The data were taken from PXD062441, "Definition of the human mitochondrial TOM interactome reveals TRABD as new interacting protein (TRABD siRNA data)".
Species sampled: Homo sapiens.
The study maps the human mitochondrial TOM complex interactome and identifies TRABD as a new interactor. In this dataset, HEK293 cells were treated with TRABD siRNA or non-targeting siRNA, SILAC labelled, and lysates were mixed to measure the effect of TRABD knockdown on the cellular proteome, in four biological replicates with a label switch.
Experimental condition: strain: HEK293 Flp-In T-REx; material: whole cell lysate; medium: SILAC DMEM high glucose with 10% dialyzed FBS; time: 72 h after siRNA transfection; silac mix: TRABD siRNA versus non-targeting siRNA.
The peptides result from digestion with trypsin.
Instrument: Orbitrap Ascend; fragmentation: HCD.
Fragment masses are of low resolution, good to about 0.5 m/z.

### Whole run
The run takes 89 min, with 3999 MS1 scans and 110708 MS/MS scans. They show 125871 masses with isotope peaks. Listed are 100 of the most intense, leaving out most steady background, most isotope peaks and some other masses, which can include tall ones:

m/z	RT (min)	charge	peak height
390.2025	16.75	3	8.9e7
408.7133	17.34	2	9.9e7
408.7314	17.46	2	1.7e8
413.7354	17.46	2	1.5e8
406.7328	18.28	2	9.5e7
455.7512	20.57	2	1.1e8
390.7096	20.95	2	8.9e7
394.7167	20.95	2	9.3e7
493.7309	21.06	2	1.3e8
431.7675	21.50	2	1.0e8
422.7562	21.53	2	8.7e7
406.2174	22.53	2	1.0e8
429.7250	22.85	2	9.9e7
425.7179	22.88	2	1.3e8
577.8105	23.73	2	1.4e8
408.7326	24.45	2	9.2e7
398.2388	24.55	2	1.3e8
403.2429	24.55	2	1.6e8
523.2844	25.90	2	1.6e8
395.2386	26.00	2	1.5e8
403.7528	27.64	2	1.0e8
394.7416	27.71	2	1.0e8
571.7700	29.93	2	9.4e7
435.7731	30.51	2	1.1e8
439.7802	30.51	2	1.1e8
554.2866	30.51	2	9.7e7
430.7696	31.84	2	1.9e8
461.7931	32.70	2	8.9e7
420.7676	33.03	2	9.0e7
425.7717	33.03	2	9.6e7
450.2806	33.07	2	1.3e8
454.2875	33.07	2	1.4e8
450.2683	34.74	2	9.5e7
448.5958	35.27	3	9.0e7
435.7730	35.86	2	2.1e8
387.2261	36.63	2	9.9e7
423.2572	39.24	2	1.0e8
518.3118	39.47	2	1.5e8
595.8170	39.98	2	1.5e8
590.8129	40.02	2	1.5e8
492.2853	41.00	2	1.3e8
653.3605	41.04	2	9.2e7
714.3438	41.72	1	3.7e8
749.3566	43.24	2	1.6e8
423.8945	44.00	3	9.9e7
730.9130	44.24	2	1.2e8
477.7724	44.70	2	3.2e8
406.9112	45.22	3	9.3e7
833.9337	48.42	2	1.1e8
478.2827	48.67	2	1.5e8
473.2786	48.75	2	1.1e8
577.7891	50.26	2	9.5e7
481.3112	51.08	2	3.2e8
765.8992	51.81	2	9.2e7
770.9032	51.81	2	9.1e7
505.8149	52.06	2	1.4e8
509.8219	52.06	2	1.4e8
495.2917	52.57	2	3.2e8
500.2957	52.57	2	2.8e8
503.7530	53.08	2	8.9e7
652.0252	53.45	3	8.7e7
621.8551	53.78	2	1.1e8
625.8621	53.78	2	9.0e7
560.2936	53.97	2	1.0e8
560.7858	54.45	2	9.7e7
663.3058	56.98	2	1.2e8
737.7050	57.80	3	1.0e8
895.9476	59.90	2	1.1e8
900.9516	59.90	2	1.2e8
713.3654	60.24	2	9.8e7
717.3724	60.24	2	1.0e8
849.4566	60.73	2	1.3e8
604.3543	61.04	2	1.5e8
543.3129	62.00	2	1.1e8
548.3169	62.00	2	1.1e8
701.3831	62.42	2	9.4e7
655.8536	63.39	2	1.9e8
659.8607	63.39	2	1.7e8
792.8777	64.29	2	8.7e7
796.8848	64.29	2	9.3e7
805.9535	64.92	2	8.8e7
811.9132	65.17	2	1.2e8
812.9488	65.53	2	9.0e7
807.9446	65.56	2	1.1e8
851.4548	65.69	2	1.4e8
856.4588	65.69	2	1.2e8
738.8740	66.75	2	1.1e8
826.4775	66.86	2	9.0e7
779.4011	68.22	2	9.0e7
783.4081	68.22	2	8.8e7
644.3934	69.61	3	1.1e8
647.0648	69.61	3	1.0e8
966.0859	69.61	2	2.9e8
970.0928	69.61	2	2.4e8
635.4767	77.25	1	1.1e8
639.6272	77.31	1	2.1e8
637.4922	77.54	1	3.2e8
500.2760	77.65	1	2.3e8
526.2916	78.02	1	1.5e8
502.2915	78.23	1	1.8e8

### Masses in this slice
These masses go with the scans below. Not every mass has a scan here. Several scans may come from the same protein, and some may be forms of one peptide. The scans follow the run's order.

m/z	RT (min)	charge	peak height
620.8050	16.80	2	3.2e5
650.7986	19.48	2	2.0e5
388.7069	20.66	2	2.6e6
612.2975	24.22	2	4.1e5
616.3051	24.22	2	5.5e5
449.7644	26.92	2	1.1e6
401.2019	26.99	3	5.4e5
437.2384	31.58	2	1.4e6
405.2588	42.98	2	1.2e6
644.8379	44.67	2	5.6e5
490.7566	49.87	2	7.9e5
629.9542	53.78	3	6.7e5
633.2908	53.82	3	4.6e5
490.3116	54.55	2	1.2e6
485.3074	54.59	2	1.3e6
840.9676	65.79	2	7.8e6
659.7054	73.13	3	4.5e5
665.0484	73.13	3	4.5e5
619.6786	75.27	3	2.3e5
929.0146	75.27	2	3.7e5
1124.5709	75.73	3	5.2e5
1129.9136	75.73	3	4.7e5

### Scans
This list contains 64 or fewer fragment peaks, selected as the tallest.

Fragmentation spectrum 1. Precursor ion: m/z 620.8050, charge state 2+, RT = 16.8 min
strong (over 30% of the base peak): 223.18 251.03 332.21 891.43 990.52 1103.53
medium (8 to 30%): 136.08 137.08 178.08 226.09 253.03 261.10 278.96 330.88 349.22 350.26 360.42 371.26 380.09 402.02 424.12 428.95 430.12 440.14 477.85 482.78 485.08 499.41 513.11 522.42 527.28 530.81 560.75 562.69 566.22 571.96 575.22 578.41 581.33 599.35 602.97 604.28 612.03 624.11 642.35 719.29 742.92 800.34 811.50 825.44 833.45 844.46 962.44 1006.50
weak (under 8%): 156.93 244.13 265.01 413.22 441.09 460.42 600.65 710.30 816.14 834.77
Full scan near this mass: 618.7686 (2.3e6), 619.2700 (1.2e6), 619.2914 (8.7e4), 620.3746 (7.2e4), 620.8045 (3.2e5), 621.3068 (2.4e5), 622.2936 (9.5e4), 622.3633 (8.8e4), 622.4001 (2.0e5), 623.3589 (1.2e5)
What each peak is: 136.08 is imm(Y) | 137.08 is y1-H2O | 223.18 is a2 | 251.03 is b2 | 332.21 is b3-H2O | 350.26 is b3 | 581.33 is y5-H2O | 599.35 is y5 | 612.03 is precursor-H2O^2 | 642.35 is b5 | 710.30 is y6-H2O | 844.46 is b7 | 891.43 is y7 | 990.52 is y8 | 1103.53 is y9
Best match: HLVYESDQNK(+8.01) - firm
Source protein: Calumenin (CALU, O43852)

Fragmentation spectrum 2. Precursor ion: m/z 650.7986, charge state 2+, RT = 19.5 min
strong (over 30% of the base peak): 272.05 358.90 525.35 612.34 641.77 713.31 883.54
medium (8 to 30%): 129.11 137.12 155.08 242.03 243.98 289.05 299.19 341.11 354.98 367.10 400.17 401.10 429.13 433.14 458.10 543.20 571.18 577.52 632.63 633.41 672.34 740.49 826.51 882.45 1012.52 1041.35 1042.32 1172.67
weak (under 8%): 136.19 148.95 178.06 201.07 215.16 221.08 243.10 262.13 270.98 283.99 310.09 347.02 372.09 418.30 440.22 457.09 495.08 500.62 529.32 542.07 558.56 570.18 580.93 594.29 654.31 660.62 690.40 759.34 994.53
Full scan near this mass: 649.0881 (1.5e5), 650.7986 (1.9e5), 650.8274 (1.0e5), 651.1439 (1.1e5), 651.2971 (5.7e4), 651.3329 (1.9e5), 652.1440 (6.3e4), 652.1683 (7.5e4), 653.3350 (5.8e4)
What each peak is: 137.12 is y1-H2O | 155.08 is y1 | 270.98 is b2-H2O | 272.05 is b2-NH3 | 289.05 is b2 | 299.19 is y3 | 400.17 is b3-H2O | 401.10 is b3-NH3 | 418.30 is b3 | 457.09 is b4-H2O | 458.10 is b4-NH3 | 525.35 is y5 | 570.18 is b5-H2O | 571.18 is b5-NH3 | 594.29 is y6-H2O | 612.34 is y6 | 641.77 is precursor-H2O^2 | 672.34 is b6-NH3 | 713.31 is y7 | 759.34 is b7-NH3 | 826.51 is y8 | 883.54 is y9 | 994.53 is y10-H2O | 1012.52 is y10 | 1172.67 is y11
Best match: QC(+57.02)EGITSPEGSK(+8.01) - firm
Source protein: Protein phosphatase methylesterase 1 (PPME1, Q9Y570)

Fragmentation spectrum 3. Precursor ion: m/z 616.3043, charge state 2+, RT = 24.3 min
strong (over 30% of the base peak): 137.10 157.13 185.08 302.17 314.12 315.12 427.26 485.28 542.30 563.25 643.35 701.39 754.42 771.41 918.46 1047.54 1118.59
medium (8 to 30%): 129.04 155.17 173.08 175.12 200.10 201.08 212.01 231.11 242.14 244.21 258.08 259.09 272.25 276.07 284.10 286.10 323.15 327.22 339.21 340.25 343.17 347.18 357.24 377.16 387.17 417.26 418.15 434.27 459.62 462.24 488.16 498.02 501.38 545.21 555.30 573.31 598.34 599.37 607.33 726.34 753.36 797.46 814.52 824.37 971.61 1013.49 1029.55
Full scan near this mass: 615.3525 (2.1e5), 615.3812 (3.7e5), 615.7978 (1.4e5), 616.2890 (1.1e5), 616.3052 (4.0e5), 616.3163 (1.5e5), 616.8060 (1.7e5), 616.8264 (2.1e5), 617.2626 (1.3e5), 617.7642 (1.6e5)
What each peak is: 137.10 is y1-H2O | 155.17 is y1 | 157.13 is a2 | 185.08 is b2 | 314.12 is b3 | 340.25 is y3 | 427.26 is y4 | 542.30 is y5 | 607.33 is precursor-H2O^2 | 643.35 is y6 | 753.36 is y7-H2O | 754.42 is y7-NH3 | 771.41 is y7 | 918.46 is y8 | 1047.54 is y9 | 1118.59 is y10
Best match: LAEFQTDSQGK(+8.01) - firm
Source protein: Dipeptidyl peptidase 9 (DPP9, Q86TI2)

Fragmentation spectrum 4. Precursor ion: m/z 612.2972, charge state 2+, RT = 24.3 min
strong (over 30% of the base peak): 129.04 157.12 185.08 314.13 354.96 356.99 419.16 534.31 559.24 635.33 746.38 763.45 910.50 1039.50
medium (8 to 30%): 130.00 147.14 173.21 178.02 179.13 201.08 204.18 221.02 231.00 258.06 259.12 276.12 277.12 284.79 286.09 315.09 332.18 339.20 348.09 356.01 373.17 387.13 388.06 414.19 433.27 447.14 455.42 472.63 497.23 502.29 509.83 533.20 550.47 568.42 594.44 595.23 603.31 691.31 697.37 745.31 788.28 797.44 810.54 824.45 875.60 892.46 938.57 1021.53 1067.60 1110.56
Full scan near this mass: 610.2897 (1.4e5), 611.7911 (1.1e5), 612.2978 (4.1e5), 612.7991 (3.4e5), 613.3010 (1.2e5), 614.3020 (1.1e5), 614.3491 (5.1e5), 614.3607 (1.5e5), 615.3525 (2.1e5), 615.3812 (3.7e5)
Against scan 3, this peptide measures about 8.01 Da lighter. Shared peaks include that scan's b2 and b3. Moved by the same mass: scan 3's y1 to 147.14, y3 to 332.18, y4 to 419.16, y5 to 534.31, y6 to 635.33.
What each peak is: 129.04 is y1-H2O | 147.14 is y1 | 157.12 is a2 | 185.08 is b2 | 204.18 is y2 | 314.13 is b3 | 332.18 is y3 | 419.16 is y4 | 433.27 is a4 | 534.31 is y5 | 603.31 is precursor-H2O^2 | 635.33 is y6 | 746.38 is y7-NH3 | 763.45 is y7 | 892.46 is b8 | 910.50 is y8 | 1021.53 is y9-H2O | 1039.50 is y9 | 1110.56 is y10
Best match: LAEFQTDSQGK - firm
Source protein: Dipeptidyl peptidase 9 (DPP9, Q86TI2)

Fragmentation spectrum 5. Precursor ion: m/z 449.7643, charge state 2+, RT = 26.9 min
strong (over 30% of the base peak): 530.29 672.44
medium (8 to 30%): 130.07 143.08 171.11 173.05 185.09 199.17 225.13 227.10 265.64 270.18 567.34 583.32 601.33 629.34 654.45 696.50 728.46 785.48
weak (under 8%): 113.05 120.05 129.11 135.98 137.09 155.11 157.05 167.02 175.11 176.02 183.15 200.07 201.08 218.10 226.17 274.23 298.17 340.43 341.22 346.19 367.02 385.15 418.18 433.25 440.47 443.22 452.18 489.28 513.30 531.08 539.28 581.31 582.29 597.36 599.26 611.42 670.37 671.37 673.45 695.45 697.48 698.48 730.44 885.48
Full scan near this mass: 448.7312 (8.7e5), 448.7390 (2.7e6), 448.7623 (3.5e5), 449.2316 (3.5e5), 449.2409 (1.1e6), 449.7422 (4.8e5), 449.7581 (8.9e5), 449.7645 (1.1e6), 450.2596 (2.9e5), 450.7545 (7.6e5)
What each peak is: 167.02 is y1-H2O | 185.09 is y1 | 199.17 is a2 | 227.10 is b2 | 270.18 is a3 | 583.32 is b6-H2O or y5-H2O | 601.33 is y5 or b6 | 654.45 is y6-H2O | 672.44 is y6 | 673.45 is y6 isotope | 696.50 is b7-H2O | 697.48 is b7-H2O isotope | 785.48 is y7
Best match: ILASESIR(+10.01) - firm
Source protein: Protein ecdysoneless homolog (ECD, O95905)

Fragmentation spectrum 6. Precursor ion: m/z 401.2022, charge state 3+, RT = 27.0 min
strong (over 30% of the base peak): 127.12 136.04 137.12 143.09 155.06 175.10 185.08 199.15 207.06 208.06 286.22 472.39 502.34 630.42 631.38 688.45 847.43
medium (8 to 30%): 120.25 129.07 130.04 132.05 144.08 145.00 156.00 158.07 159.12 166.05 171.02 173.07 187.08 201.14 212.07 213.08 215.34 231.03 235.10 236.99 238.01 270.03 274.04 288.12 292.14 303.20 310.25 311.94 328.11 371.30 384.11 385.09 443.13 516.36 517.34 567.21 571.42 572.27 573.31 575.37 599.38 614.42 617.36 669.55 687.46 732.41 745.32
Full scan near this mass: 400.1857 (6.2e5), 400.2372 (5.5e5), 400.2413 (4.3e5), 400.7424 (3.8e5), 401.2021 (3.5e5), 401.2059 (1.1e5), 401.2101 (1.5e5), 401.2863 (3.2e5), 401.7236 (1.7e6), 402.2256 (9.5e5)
What each peak is: 137.12 is y1-H2O | 155.06 is y1 | 173.07 is a2 | 201.14 is b2 | 292.14 is y2 | 502.34 is y4 | 617.36 is y5 | 732.41 is y6 | 847.43 is y7
Best match: LSGPDDDPLHK(+8.01) - good
Source protein: Dipeptidyl peptidase 9 (DPP9, Q86TI2)

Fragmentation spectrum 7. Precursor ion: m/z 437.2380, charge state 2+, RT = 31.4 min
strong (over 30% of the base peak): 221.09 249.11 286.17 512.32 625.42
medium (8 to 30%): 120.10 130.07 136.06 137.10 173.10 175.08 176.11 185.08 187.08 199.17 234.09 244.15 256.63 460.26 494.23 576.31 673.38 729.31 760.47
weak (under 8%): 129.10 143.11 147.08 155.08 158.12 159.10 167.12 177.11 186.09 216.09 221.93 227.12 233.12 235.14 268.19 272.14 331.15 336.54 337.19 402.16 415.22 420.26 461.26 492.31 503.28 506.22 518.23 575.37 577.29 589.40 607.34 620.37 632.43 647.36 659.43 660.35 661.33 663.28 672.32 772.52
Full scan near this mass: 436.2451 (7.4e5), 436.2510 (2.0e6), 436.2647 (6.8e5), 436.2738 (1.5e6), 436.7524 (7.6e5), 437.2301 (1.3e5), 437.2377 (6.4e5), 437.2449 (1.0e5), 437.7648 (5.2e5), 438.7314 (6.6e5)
What each peak is: 120.10 is imm(F) | 167.12 is y1-H2O | 185.08 is y1 | 221.09 is a2 | 249.11 is b2 | 256.63 is y4^2 | 268.19 is y2-H2O | 286.17 is y2 | 415.22 is y3 | 494.23 is y4-H2O | 512.32 is y4 | 607.34 is y5-H2O | 625.42 is y5 | 661.33 is a6
Best match: TFLPETR(+10.01) - firm
Source protein: Protein ecdysoneless homolog (ECD, O95905)

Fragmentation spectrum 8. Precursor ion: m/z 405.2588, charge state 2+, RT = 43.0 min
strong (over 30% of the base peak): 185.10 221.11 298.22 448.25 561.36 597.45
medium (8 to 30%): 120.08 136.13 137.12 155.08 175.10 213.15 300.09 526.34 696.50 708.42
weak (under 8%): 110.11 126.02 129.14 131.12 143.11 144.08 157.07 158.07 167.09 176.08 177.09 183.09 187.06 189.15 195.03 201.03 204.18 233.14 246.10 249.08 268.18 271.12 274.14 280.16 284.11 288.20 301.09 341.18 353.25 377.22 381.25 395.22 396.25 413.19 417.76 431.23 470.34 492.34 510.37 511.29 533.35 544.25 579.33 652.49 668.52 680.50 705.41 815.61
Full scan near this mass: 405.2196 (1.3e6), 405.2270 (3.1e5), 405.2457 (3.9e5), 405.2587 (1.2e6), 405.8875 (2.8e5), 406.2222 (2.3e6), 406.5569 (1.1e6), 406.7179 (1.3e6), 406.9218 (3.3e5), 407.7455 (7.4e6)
What each peak is: 167.09 is y1-H2O | 185.10 is y1 | 213.15 is b2 | 280.16 is y2-H2O | 284.11 is b3 | 298.22 is y2 | 395.22 is y3-H2O | 413.19 is y3 | 526.34 is y4 | 579.33 is y5-H2O | 597.45 is y5 | 696.50 is y6
Best match: IVALDLR(+10.01) - firm
Source protein: Protein phosphatase methylesterase 1 (PPME1, Q9Y570)

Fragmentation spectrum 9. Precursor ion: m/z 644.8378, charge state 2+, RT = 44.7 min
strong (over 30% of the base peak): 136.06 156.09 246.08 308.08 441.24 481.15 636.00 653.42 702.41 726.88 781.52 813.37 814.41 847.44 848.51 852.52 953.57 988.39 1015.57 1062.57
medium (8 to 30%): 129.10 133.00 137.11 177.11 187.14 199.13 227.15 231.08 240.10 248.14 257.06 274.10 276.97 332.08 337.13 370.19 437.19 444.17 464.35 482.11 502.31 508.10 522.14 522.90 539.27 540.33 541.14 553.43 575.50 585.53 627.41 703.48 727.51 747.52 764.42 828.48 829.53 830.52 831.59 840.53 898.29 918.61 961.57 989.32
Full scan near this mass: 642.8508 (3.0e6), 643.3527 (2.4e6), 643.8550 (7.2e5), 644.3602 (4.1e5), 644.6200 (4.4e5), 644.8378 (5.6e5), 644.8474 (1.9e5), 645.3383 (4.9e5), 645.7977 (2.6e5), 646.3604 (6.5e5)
What each peak is: 133.00 is a1 | 136.06 is imm(Y) | 246.08 is a2 | 274.10 is b2 | 437.19 is b3 | 441.24 is y3 | 540.33 is y4 | 636.00 is precursor-H2O^2 | 653.42 is y5 | 764.42 is y6-NH3 | 781.52 is y6 | 830.52 is b7-H2O | 848.51 is b7 | 852.52 is y7 | 1015.57 is y8
Best match: C(+57.02)LYAQLVQQR(+10.01) - firm
Source protein: Protein ecdysoneless homolog (ECD, O95905)

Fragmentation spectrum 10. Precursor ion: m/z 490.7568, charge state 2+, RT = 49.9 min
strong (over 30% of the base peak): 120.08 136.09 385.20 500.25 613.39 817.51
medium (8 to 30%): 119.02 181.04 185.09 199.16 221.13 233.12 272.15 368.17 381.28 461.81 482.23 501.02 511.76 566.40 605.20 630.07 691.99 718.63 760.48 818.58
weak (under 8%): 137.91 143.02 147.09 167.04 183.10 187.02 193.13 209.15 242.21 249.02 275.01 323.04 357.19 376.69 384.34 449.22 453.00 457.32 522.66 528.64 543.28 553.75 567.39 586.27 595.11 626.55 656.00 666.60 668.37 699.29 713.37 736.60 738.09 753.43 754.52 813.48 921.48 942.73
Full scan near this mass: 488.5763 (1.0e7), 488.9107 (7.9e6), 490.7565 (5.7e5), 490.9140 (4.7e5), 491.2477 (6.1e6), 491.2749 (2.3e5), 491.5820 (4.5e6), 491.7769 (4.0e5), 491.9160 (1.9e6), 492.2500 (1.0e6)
What each peak is: 120.08 is imm(F) | 167.04 is y1-H2O | 185.09 is y1 | 193.13 is a2 | 221.13 is b2 | 272.15 is y2 | 368.17 is b3 | 385.20 is y3 | 500.25 is y4 | 613.39 is y5 | 760.48 is y6 | 817.51 is y7 | 818.58 is y7 isotope
Best match: YGFIDLSR(+10.01) - firm
Source protein: Dipeptidyl peptidase 9 (DPP9, Q86TI2)

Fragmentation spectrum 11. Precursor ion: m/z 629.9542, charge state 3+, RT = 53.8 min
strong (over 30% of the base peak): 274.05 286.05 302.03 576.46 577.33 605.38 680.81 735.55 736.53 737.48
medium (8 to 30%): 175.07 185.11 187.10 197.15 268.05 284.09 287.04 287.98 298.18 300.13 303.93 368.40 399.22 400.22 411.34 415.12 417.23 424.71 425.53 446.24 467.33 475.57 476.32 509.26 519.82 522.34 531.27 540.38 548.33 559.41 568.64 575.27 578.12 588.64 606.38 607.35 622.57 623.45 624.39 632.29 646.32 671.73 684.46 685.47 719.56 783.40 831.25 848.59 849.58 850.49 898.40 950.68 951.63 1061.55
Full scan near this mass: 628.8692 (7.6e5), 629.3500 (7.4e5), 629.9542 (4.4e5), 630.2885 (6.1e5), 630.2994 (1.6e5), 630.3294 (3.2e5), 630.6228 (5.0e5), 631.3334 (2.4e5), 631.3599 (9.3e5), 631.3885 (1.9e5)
What each peak is: 175.07 is y1 | 274.05 is a2 | 284.09 is b2-H2O | 302.03 is b2 | 415.12 is b3 | 446.24 is y4 | 531.27 is y9^2 | 575.27 is y5 | 588.64 is y10^2 | 632.29 is y11^2 | 646.32 is y6 | 680.81 is y12^2 | 783.40 is y7 | 848.59 is b15-H2O^2 | 898.40 is y8 | 1061.55 is y9
Best match: DWILPSDYDHAEAEAR - firm
Source protein: Calumenin (CALU, O43852)

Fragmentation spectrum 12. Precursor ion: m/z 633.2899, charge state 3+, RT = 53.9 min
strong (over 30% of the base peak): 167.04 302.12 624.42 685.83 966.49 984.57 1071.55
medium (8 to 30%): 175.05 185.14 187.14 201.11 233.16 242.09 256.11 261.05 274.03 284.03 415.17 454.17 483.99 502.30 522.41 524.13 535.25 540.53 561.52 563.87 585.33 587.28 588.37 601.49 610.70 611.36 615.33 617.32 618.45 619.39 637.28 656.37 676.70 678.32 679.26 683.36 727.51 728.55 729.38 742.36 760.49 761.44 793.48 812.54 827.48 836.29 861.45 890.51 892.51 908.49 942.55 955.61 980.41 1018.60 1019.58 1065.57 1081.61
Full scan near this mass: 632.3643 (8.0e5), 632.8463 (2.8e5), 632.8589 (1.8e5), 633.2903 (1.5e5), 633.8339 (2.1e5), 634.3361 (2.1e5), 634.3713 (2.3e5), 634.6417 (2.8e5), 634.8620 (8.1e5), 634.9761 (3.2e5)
Relative to scan 11, the neutral mass is about 10.01 Da heavier. Recurring here: scan 11's b2 and b3. Shifted by that mass: scan 11's y1 to 185.14, y5 to 585.33, y6 to 656.37, y7 to 793.48, y8 to 908.49.
What each peak is: 167.04 is y1-H2O | 185.14 is y1 | 256.11 is y2 | 302.12 is b2 | 415.17 is b3 | 585.33 is y5 | 637.28 is y11^2 | 656.37 is y6 | 685.83 is y12^2 | 742.36 is y13^2 | 793.48 is y7 | 827.48 is b7 | 908.49 is y8 | 1071.55 is y9
Best match: DWILPSDYDHAEAEAR(+10.01) - firm
Source protein: Calumenin (CALU, O43852)

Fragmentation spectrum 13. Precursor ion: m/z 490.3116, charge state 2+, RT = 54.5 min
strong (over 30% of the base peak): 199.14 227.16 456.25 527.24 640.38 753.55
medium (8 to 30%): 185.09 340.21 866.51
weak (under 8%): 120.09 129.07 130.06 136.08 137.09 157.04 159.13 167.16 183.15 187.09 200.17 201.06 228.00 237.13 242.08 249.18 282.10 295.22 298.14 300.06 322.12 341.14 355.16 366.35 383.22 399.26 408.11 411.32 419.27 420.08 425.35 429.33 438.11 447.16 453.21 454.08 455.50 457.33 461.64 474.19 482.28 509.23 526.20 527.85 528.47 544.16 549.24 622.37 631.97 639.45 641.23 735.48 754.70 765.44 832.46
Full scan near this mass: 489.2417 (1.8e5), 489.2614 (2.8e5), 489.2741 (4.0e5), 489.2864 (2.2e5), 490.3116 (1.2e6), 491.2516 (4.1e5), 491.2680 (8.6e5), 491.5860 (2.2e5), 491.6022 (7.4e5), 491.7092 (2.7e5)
What each peak is: 167.16 is y1-H2O | 185.09 is y1 | 199.14 is a2 | 227.16 is b2 | 282.10 is y2-H2O | 300.06 is y2 | 340.21 is b3 | 399.26 is y3 | 456.25 is y4 | 457.33 is y4 isotope | 509.23 is y5-H2O | 527.24 is y5 | 622.37 is y6-H2O | 640.38 is y6 | 641.23 is y6 isotope | 735.48 is y7-H2O | 753.55 is y7 | 754.70 is y7 isotope | 866.51 is y8
Best match: LLLLAGVDR(+10.01) - firm
Source protein: Protein phosphatase methylesterase 1 (PPME1, Q9Y570)

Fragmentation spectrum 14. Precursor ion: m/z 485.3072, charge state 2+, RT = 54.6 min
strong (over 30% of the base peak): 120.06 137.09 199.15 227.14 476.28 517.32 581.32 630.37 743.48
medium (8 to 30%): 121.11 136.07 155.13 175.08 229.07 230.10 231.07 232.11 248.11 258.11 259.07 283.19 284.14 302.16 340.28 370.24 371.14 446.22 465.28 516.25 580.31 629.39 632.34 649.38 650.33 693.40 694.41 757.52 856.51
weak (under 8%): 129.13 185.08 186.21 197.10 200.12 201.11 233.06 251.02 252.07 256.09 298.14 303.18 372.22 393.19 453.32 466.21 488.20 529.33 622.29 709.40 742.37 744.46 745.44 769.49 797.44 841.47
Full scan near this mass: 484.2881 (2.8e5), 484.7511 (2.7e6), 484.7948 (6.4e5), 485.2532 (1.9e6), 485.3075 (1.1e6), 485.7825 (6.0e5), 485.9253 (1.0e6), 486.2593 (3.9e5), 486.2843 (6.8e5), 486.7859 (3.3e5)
Against scan 13, this peptide measures about 10.01 Da lighter. Shared peaks include that scan's b2 and b3. Moved by the same mass: that scan's y1 to 175.08, y4 to 446.22, y5 to 517.32, y6 to 630.37, y7 to 743.48.
What each peak is: 175.08 is y1 | 199.15 is a2 | 227.14 is b2 | 340.28 is b3 | 371.14 is y3-H2O | 446.22 is y4 | 453.32 is b4 | 476.28 is precursor-H2O^2 | 517.32 is y5 | 581.32 is b6 | 630.37 is y6 | 743.48 is y7 | 744.46 is y7 isotope | 856.51 is y8
Best match: LLLLAGVDR - firm
Source protein: Protein phosphatase methylesterase 1 (PPME1, Q9Y570)

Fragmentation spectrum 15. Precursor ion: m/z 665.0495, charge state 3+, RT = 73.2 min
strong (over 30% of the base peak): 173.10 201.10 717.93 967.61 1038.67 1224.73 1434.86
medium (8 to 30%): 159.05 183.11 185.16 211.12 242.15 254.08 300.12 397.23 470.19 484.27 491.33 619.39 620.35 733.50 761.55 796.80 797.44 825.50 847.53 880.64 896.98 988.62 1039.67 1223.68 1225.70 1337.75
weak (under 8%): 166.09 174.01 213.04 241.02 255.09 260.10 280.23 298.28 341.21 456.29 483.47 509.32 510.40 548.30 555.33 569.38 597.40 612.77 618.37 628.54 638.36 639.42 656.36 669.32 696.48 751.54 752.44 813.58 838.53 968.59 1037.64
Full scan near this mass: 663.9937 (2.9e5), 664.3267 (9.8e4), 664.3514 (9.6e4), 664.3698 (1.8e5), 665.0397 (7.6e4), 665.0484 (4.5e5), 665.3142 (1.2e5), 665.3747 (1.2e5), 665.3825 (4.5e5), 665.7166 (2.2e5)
What each peak is: 159.05 is imm(W) | 173.10 is a2 | 183.11 is b2-H2O | 201.10 is b2 | 280.23 is b6^2 | 300.12 is b3 | 484.27 is y8^2 | 491.33 is y4 | 548.30 is b11-H2O^2 | 612.77 is y10^2 | 620.35 is y5 | 638.36 is b7-H2O | 656.36 is b7 | 669.32 is y11^2 | 717.93 is y12^2 | 733.50 is y6 | 751.54 is b8-H2O | 761.55 is y13^2 | 796.80 is y14^2 | 838.53 is y15-H2O^2 | 847.53 is y15^2 | 880.64 is y7 | 896.98 is y16^2 | 967.61 is y8 | 968.59 is y8 isotope | 1038.67 is y9 | 1039.67 is y9 isotope | 1224.73 is y10 | 1225.70 is y10 isotope | 1337.75 is y11 | 1434.86 is y12
Best match: SLVTASPLWASFLESLK(+8.01)K(+8.01) - firm
Source protein: Protein ecdysoneless homolog (ECD, O95905)

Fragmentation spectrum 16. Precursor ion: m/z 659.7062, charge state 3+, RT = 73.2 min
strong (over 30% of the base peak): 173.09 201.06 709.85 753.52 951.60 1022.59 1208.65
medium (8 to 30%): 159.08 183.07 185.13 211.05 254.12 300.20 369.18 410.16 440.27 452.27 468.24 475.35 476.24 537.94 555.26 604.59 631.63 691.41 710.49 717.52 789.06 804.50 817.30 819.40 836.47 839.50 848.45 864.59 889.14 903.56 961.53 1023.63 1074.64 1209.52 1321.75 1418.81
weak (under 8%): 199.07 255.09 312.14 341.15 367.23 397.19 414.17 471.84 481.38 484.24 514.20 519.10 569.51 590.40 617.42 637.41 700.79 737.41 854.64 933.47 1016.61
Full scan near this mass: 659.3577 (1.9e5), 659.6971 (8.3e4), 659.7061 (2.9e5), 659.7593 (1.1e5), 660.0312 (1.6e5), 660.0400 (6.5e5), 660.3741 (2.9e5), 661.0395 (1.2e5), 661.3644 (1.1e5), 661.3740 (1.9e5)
Compared with scan 15, the neutral mass is about 16.03 Da lighter. Recurring here: that scan's b2 and b3. Shifted by that mass: that scan's y4 to 475.35, y6 to 717.52, y7 to 864.59, y8 to 951.60, y9 to 1022.59.
What each peak is: 159.08 is imm(W) | 173.09 is a2 | 183.07 is b2-H2O | 201.06 is b2 | 300.20 is b3 | 475.35 is y4 | 709.85 is y12^2 | 717.52 is y6 | 753.52 is y13^2 | 789.06 is y14^2 | 839.50 is y15^2 | 864.59 is y7 | 889.14 is y16^2 | 933.47 is y8-H2O | 951.60 is y8 | 1022.59 is y9 | 1023.63 is y9 isotope | 1208.65 is y10 | 1209.52 is y10 isotope | 1321.75 is y11 | 1418.81 is y12
Best match: SLVTASPLWASFLESLKK - firm
Source protein: Protein ecdysoneless homolog (ECD, O95905)

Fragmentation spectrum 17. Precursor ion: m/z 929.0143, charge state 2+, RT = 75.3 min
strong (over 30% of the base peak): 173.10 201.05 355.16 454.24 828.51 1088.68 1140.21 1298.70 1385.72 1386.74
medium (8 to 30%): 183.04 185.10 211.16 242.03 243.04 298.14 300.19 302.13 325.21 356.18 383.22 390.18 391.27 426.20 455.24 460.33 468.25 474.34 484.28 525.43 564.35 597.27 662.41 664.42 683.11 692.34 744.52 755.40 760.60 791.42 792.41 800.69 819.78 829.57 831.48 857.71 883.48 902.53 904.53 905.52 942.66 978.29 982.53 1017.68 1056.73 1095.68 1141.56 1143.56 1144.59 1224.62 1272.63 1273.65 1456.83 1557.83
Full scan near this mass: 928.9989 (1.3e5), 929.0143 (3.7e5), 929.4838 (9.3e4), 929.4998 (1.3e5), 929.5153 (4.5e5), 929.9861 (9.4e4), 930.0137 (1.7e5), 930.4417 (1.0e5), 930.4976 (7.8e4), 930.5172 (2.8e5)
Relative to scan 15, the neutral mass is about 136.11 Da lighter. Shared peaks include scan 15's b2 and b3. Shifted by that mass: scan 15's y4 to 355.16 (y3 here), y5 to 484.28 (y4 here), y6 to 597.27 (y5 here), y7 to 744.52 (y6 here), y8 to 831.48 (y7 here).
What each peak is: 173.10 is a2 | 183.04 is b2-H2O | 201.05 is b2 | 300.19 is b3 | 355.16 is y3 | 356.18 is y3 isotope | 383.22 is b4-H2O | 454.24 is b5-H2O | 455.24 is b5-H2O isotope | 484.28 is y4 | 597.27 is y5 | 744.52 is y6 | 831.48 is y7 | 902.53 is y8 | 1088.68 is y9 | 1298.70 is y11 | 1385.72 is y12 | 1386.74 is y12 isotope | 1456.83 is y13 | 1557.83 is y14
Best match: SLVTASPLWASFLESLK(+8.01) - firm
Source protein: Protein ecdysoneless homolog (ECD, O95905)

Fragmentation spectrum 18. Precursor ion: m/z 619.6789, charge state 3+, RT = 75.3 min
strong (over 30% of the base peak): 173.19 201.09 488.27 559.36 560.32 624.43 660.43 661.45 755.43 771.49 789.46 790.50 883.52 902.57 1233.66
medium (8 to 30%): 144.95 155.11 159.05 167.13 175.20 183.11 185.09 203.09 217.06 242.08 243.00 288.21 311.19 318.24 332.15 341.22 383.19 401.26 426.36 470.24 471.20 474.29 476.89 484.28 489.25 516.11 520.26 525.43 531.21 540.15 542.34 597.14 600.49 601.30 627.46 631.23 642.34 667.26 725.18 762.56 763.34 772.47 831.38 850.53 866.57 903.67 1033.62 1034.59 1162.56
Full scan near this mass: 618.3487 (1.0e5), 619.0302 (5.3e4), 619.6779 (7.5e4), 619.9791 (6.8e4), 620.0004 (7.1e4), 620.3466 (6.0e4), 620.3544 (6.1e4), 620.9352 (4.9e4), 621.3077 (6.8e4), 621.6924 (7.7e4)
The same neutral mass as scan 17, in a different charge state and at about the same time. The peaks in common include that scan's b2, y4, y5, y7 and y8.
What each peak is: 155.11 is y1 | 159.05 is imm(W) | 173.19 is a2 | 183.11 is b2-H2O | 201.09 is b2 | 383.19 is b4-H2O | 401.26 is b4 | 484.28 is y4 | 559.36 is b6 | 597.14 is y5 | 631.23 is b12^2 | 831.38 is y7 | 902.57 is y8 | 903.67 is y8 isotope
Best match: SLVTASPLWASFLESLK(+8.01) - firm
Source protein: Protein ecdysoneless homolog (ECD, O95905)

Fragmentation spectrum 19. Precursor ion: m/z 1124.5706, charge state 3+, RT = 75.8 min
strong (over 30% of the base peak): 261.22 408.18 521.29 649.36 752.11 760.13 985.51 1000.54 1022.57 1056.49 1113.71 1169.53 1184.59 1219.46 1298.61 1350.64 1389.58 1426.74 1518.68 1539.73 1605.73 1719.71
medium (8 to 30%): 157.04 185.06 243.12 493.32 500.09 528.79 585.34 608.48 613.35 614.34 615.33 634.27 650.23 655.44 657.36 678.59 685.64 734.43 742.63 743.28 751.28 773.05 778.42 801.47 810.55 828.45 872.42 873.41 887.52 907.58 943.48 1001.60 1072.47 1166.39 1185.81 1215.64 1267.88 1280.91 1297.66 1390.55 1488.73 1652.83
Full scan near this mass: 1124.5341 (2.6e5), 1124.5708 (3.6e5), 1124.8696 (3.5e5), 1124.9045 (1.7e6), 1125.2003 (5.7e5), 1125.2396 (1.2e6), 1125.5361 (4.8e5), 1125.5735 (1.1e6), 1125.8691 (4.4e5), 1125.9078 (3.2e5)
What each peak is: 243.12 is y2-H2O | 261.22 is y2 | 408.18 is y3 | 521.29 is y4 | 585.34 is y10^2 | 634.27 is y5 | 649.36 is b13^2 | 743.28 is b7 | 760.13 is y13^2 | 778.42 is y7 | 873.41 is a9 | 907.58 is y8 | 1000.54 is b10 | 1001.60 is b10 isotope | 1022.57 is y9 | 1113.71 is b11 | 1169.53 is y10 | 1184.59 is b12 | 1297.66 is b13 or b24^2 | 1298.61 is y11 | 1426.74 is b14 | 1518.68 is y13 | 1539.73 is b15 | 1605.73 is y14 | 1652.83 is b16 | 1719.71 is y15
Best match: KPPTFGDASVIALELLNSGYEFDEGSIIFNK - firm
Source protein: ATP synthase F(1) complex subunit gamma, mitochondrial (ATP5F1C, P36542)

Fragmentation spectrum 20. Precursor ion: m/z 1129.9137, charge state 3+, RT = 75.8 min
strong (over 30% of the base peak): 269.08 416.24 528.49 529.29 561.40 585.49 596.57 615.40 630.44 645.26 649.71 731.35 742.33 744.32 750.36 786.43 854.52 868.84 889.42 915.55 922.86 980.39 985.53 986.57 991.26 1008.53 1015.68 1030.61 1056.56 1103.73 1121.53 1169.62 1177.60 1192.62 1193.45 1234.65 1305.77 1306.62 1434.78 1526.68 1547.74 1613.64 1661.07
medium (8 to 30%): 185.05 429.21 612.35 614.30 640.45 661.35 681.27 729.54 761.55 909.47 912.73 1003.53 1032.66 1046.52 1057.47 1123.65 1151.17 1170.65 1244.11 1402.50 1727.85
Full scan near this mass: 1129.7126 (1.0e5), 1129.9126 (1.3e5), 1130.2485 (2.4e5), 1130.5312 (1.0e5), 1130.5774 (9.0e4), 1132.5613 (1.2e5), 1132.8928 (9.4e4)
What each peak is: 269.08 is y2 | 416.24 is y3 | 529.29 is y4 | 561.40 is b11^2 or b5-H2O | 729.54 is y6 | 786.43 is y7 | 909.47 is b9 | 915.55 is y8 | 1008.53 is b10 | 1030.61 is y9 | 1032.66 is b20-H2O^2 | 1121.53 is b11 | 1177.60 is y10 | 1192.62 is b12 | 1193.45 is b12 isotope | 1305.77 is b13 | 1306.62 is y11 | 1434.78 is b14 | 1526.68 is y13 | 1547.74 is b15 | 1613.64 is y14 | 1661.07 is b16 | 1727.85 is y15
Best match: K(+8.01)PPTFGDASVIALELLNSGYEFDEGSIIFNK(+8.01) - firm
Source protein: ATP synthase F(1) complex subunit gamma, mitochondrial (ATP5F1C, P36542)

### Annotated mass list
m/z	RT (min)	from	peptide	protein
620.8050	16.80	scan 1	HLVYESDQNK(+8.01)	CALU
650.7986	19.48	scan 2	QC(+57.02)EGITSPEGSK(+8.01)	PPME1
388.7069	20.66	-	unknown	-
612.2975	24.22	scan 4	LAEFQTDSQGK	DPP9
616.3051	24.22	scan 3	LAEFQTDSQGK(+8.01)	DPP9
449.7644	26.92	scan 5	ILASESIR(+10.01)	ECD
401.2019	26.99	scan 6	LSGPDDDPLHK(+8.01)	DPP9
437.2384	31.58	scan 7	TFLPETR(+10.01)	ECD
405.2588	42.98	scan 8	IVALDLR(+10.01)	PPME1
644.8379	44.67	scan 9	C(+57.02)LYAQLVQQR(+10.01)	ECD
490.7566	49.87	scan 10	YGFIDLSR(+10.01)	DPP9
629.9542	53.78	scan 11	DWILPSDYDHAEAEAR	CALU
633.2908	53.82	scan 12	DWILPSDYDHAEAEAR(+10.01)	CALU
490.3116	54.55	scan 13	LLLLAGVDR(+10.01)	PPME1
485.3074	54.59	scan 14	LLLLAGVDR	PPME1
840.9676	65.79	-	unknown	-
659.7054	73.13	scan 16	SLVTASPLWASFLESLKK	ECD
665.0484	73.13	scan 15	SLVTASPLWASFLESLK(+8.01)K(+8.01)	ECD
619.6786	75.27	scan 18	SLVTASPLWASFLESLK(+8.01)	ECD
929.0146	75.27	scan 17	SLVTASPLWASFLESLK(+8.01)	ECD
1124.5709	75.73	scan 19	KPPTFGDASVIALELLNSGYEFDEGSIIFNK	ATP5F1C
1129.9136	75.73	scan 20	K(+8.01)PPTFGDASVIALELLNSGYEFDEGSIIFNK(+8.01)	ATP5F1C

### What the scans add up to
- Scans 1, 11 and 12: 2 peptides of Calumenin (CALU, O43852). These scans cover residues 256-281 of its 315 residues.
- Scans 2, 8, 13 and 14: 3 peptides of Protein phosphatase methylesterase 1 (PPME1, Q9Y570). These scans cover residues 107-113, 237-248 and 317-325 of its 386 residues.
- Scans 3, 4, 6 and 10: 3 peptides of Dipeptidyl peptidase 9 (DPP9, Q86TI2). These scans cover residues 319-329, 577-587 and 716-723 of its 863 residues.
- Scans 5, 7, 9, 15, 16, 17 and 18: 5 peptides of Protein ecdysoneless homolog (ECD, O95905). These scans cover residues 181-188, 251-257, 267-276 and 325-342 of its 644 residues.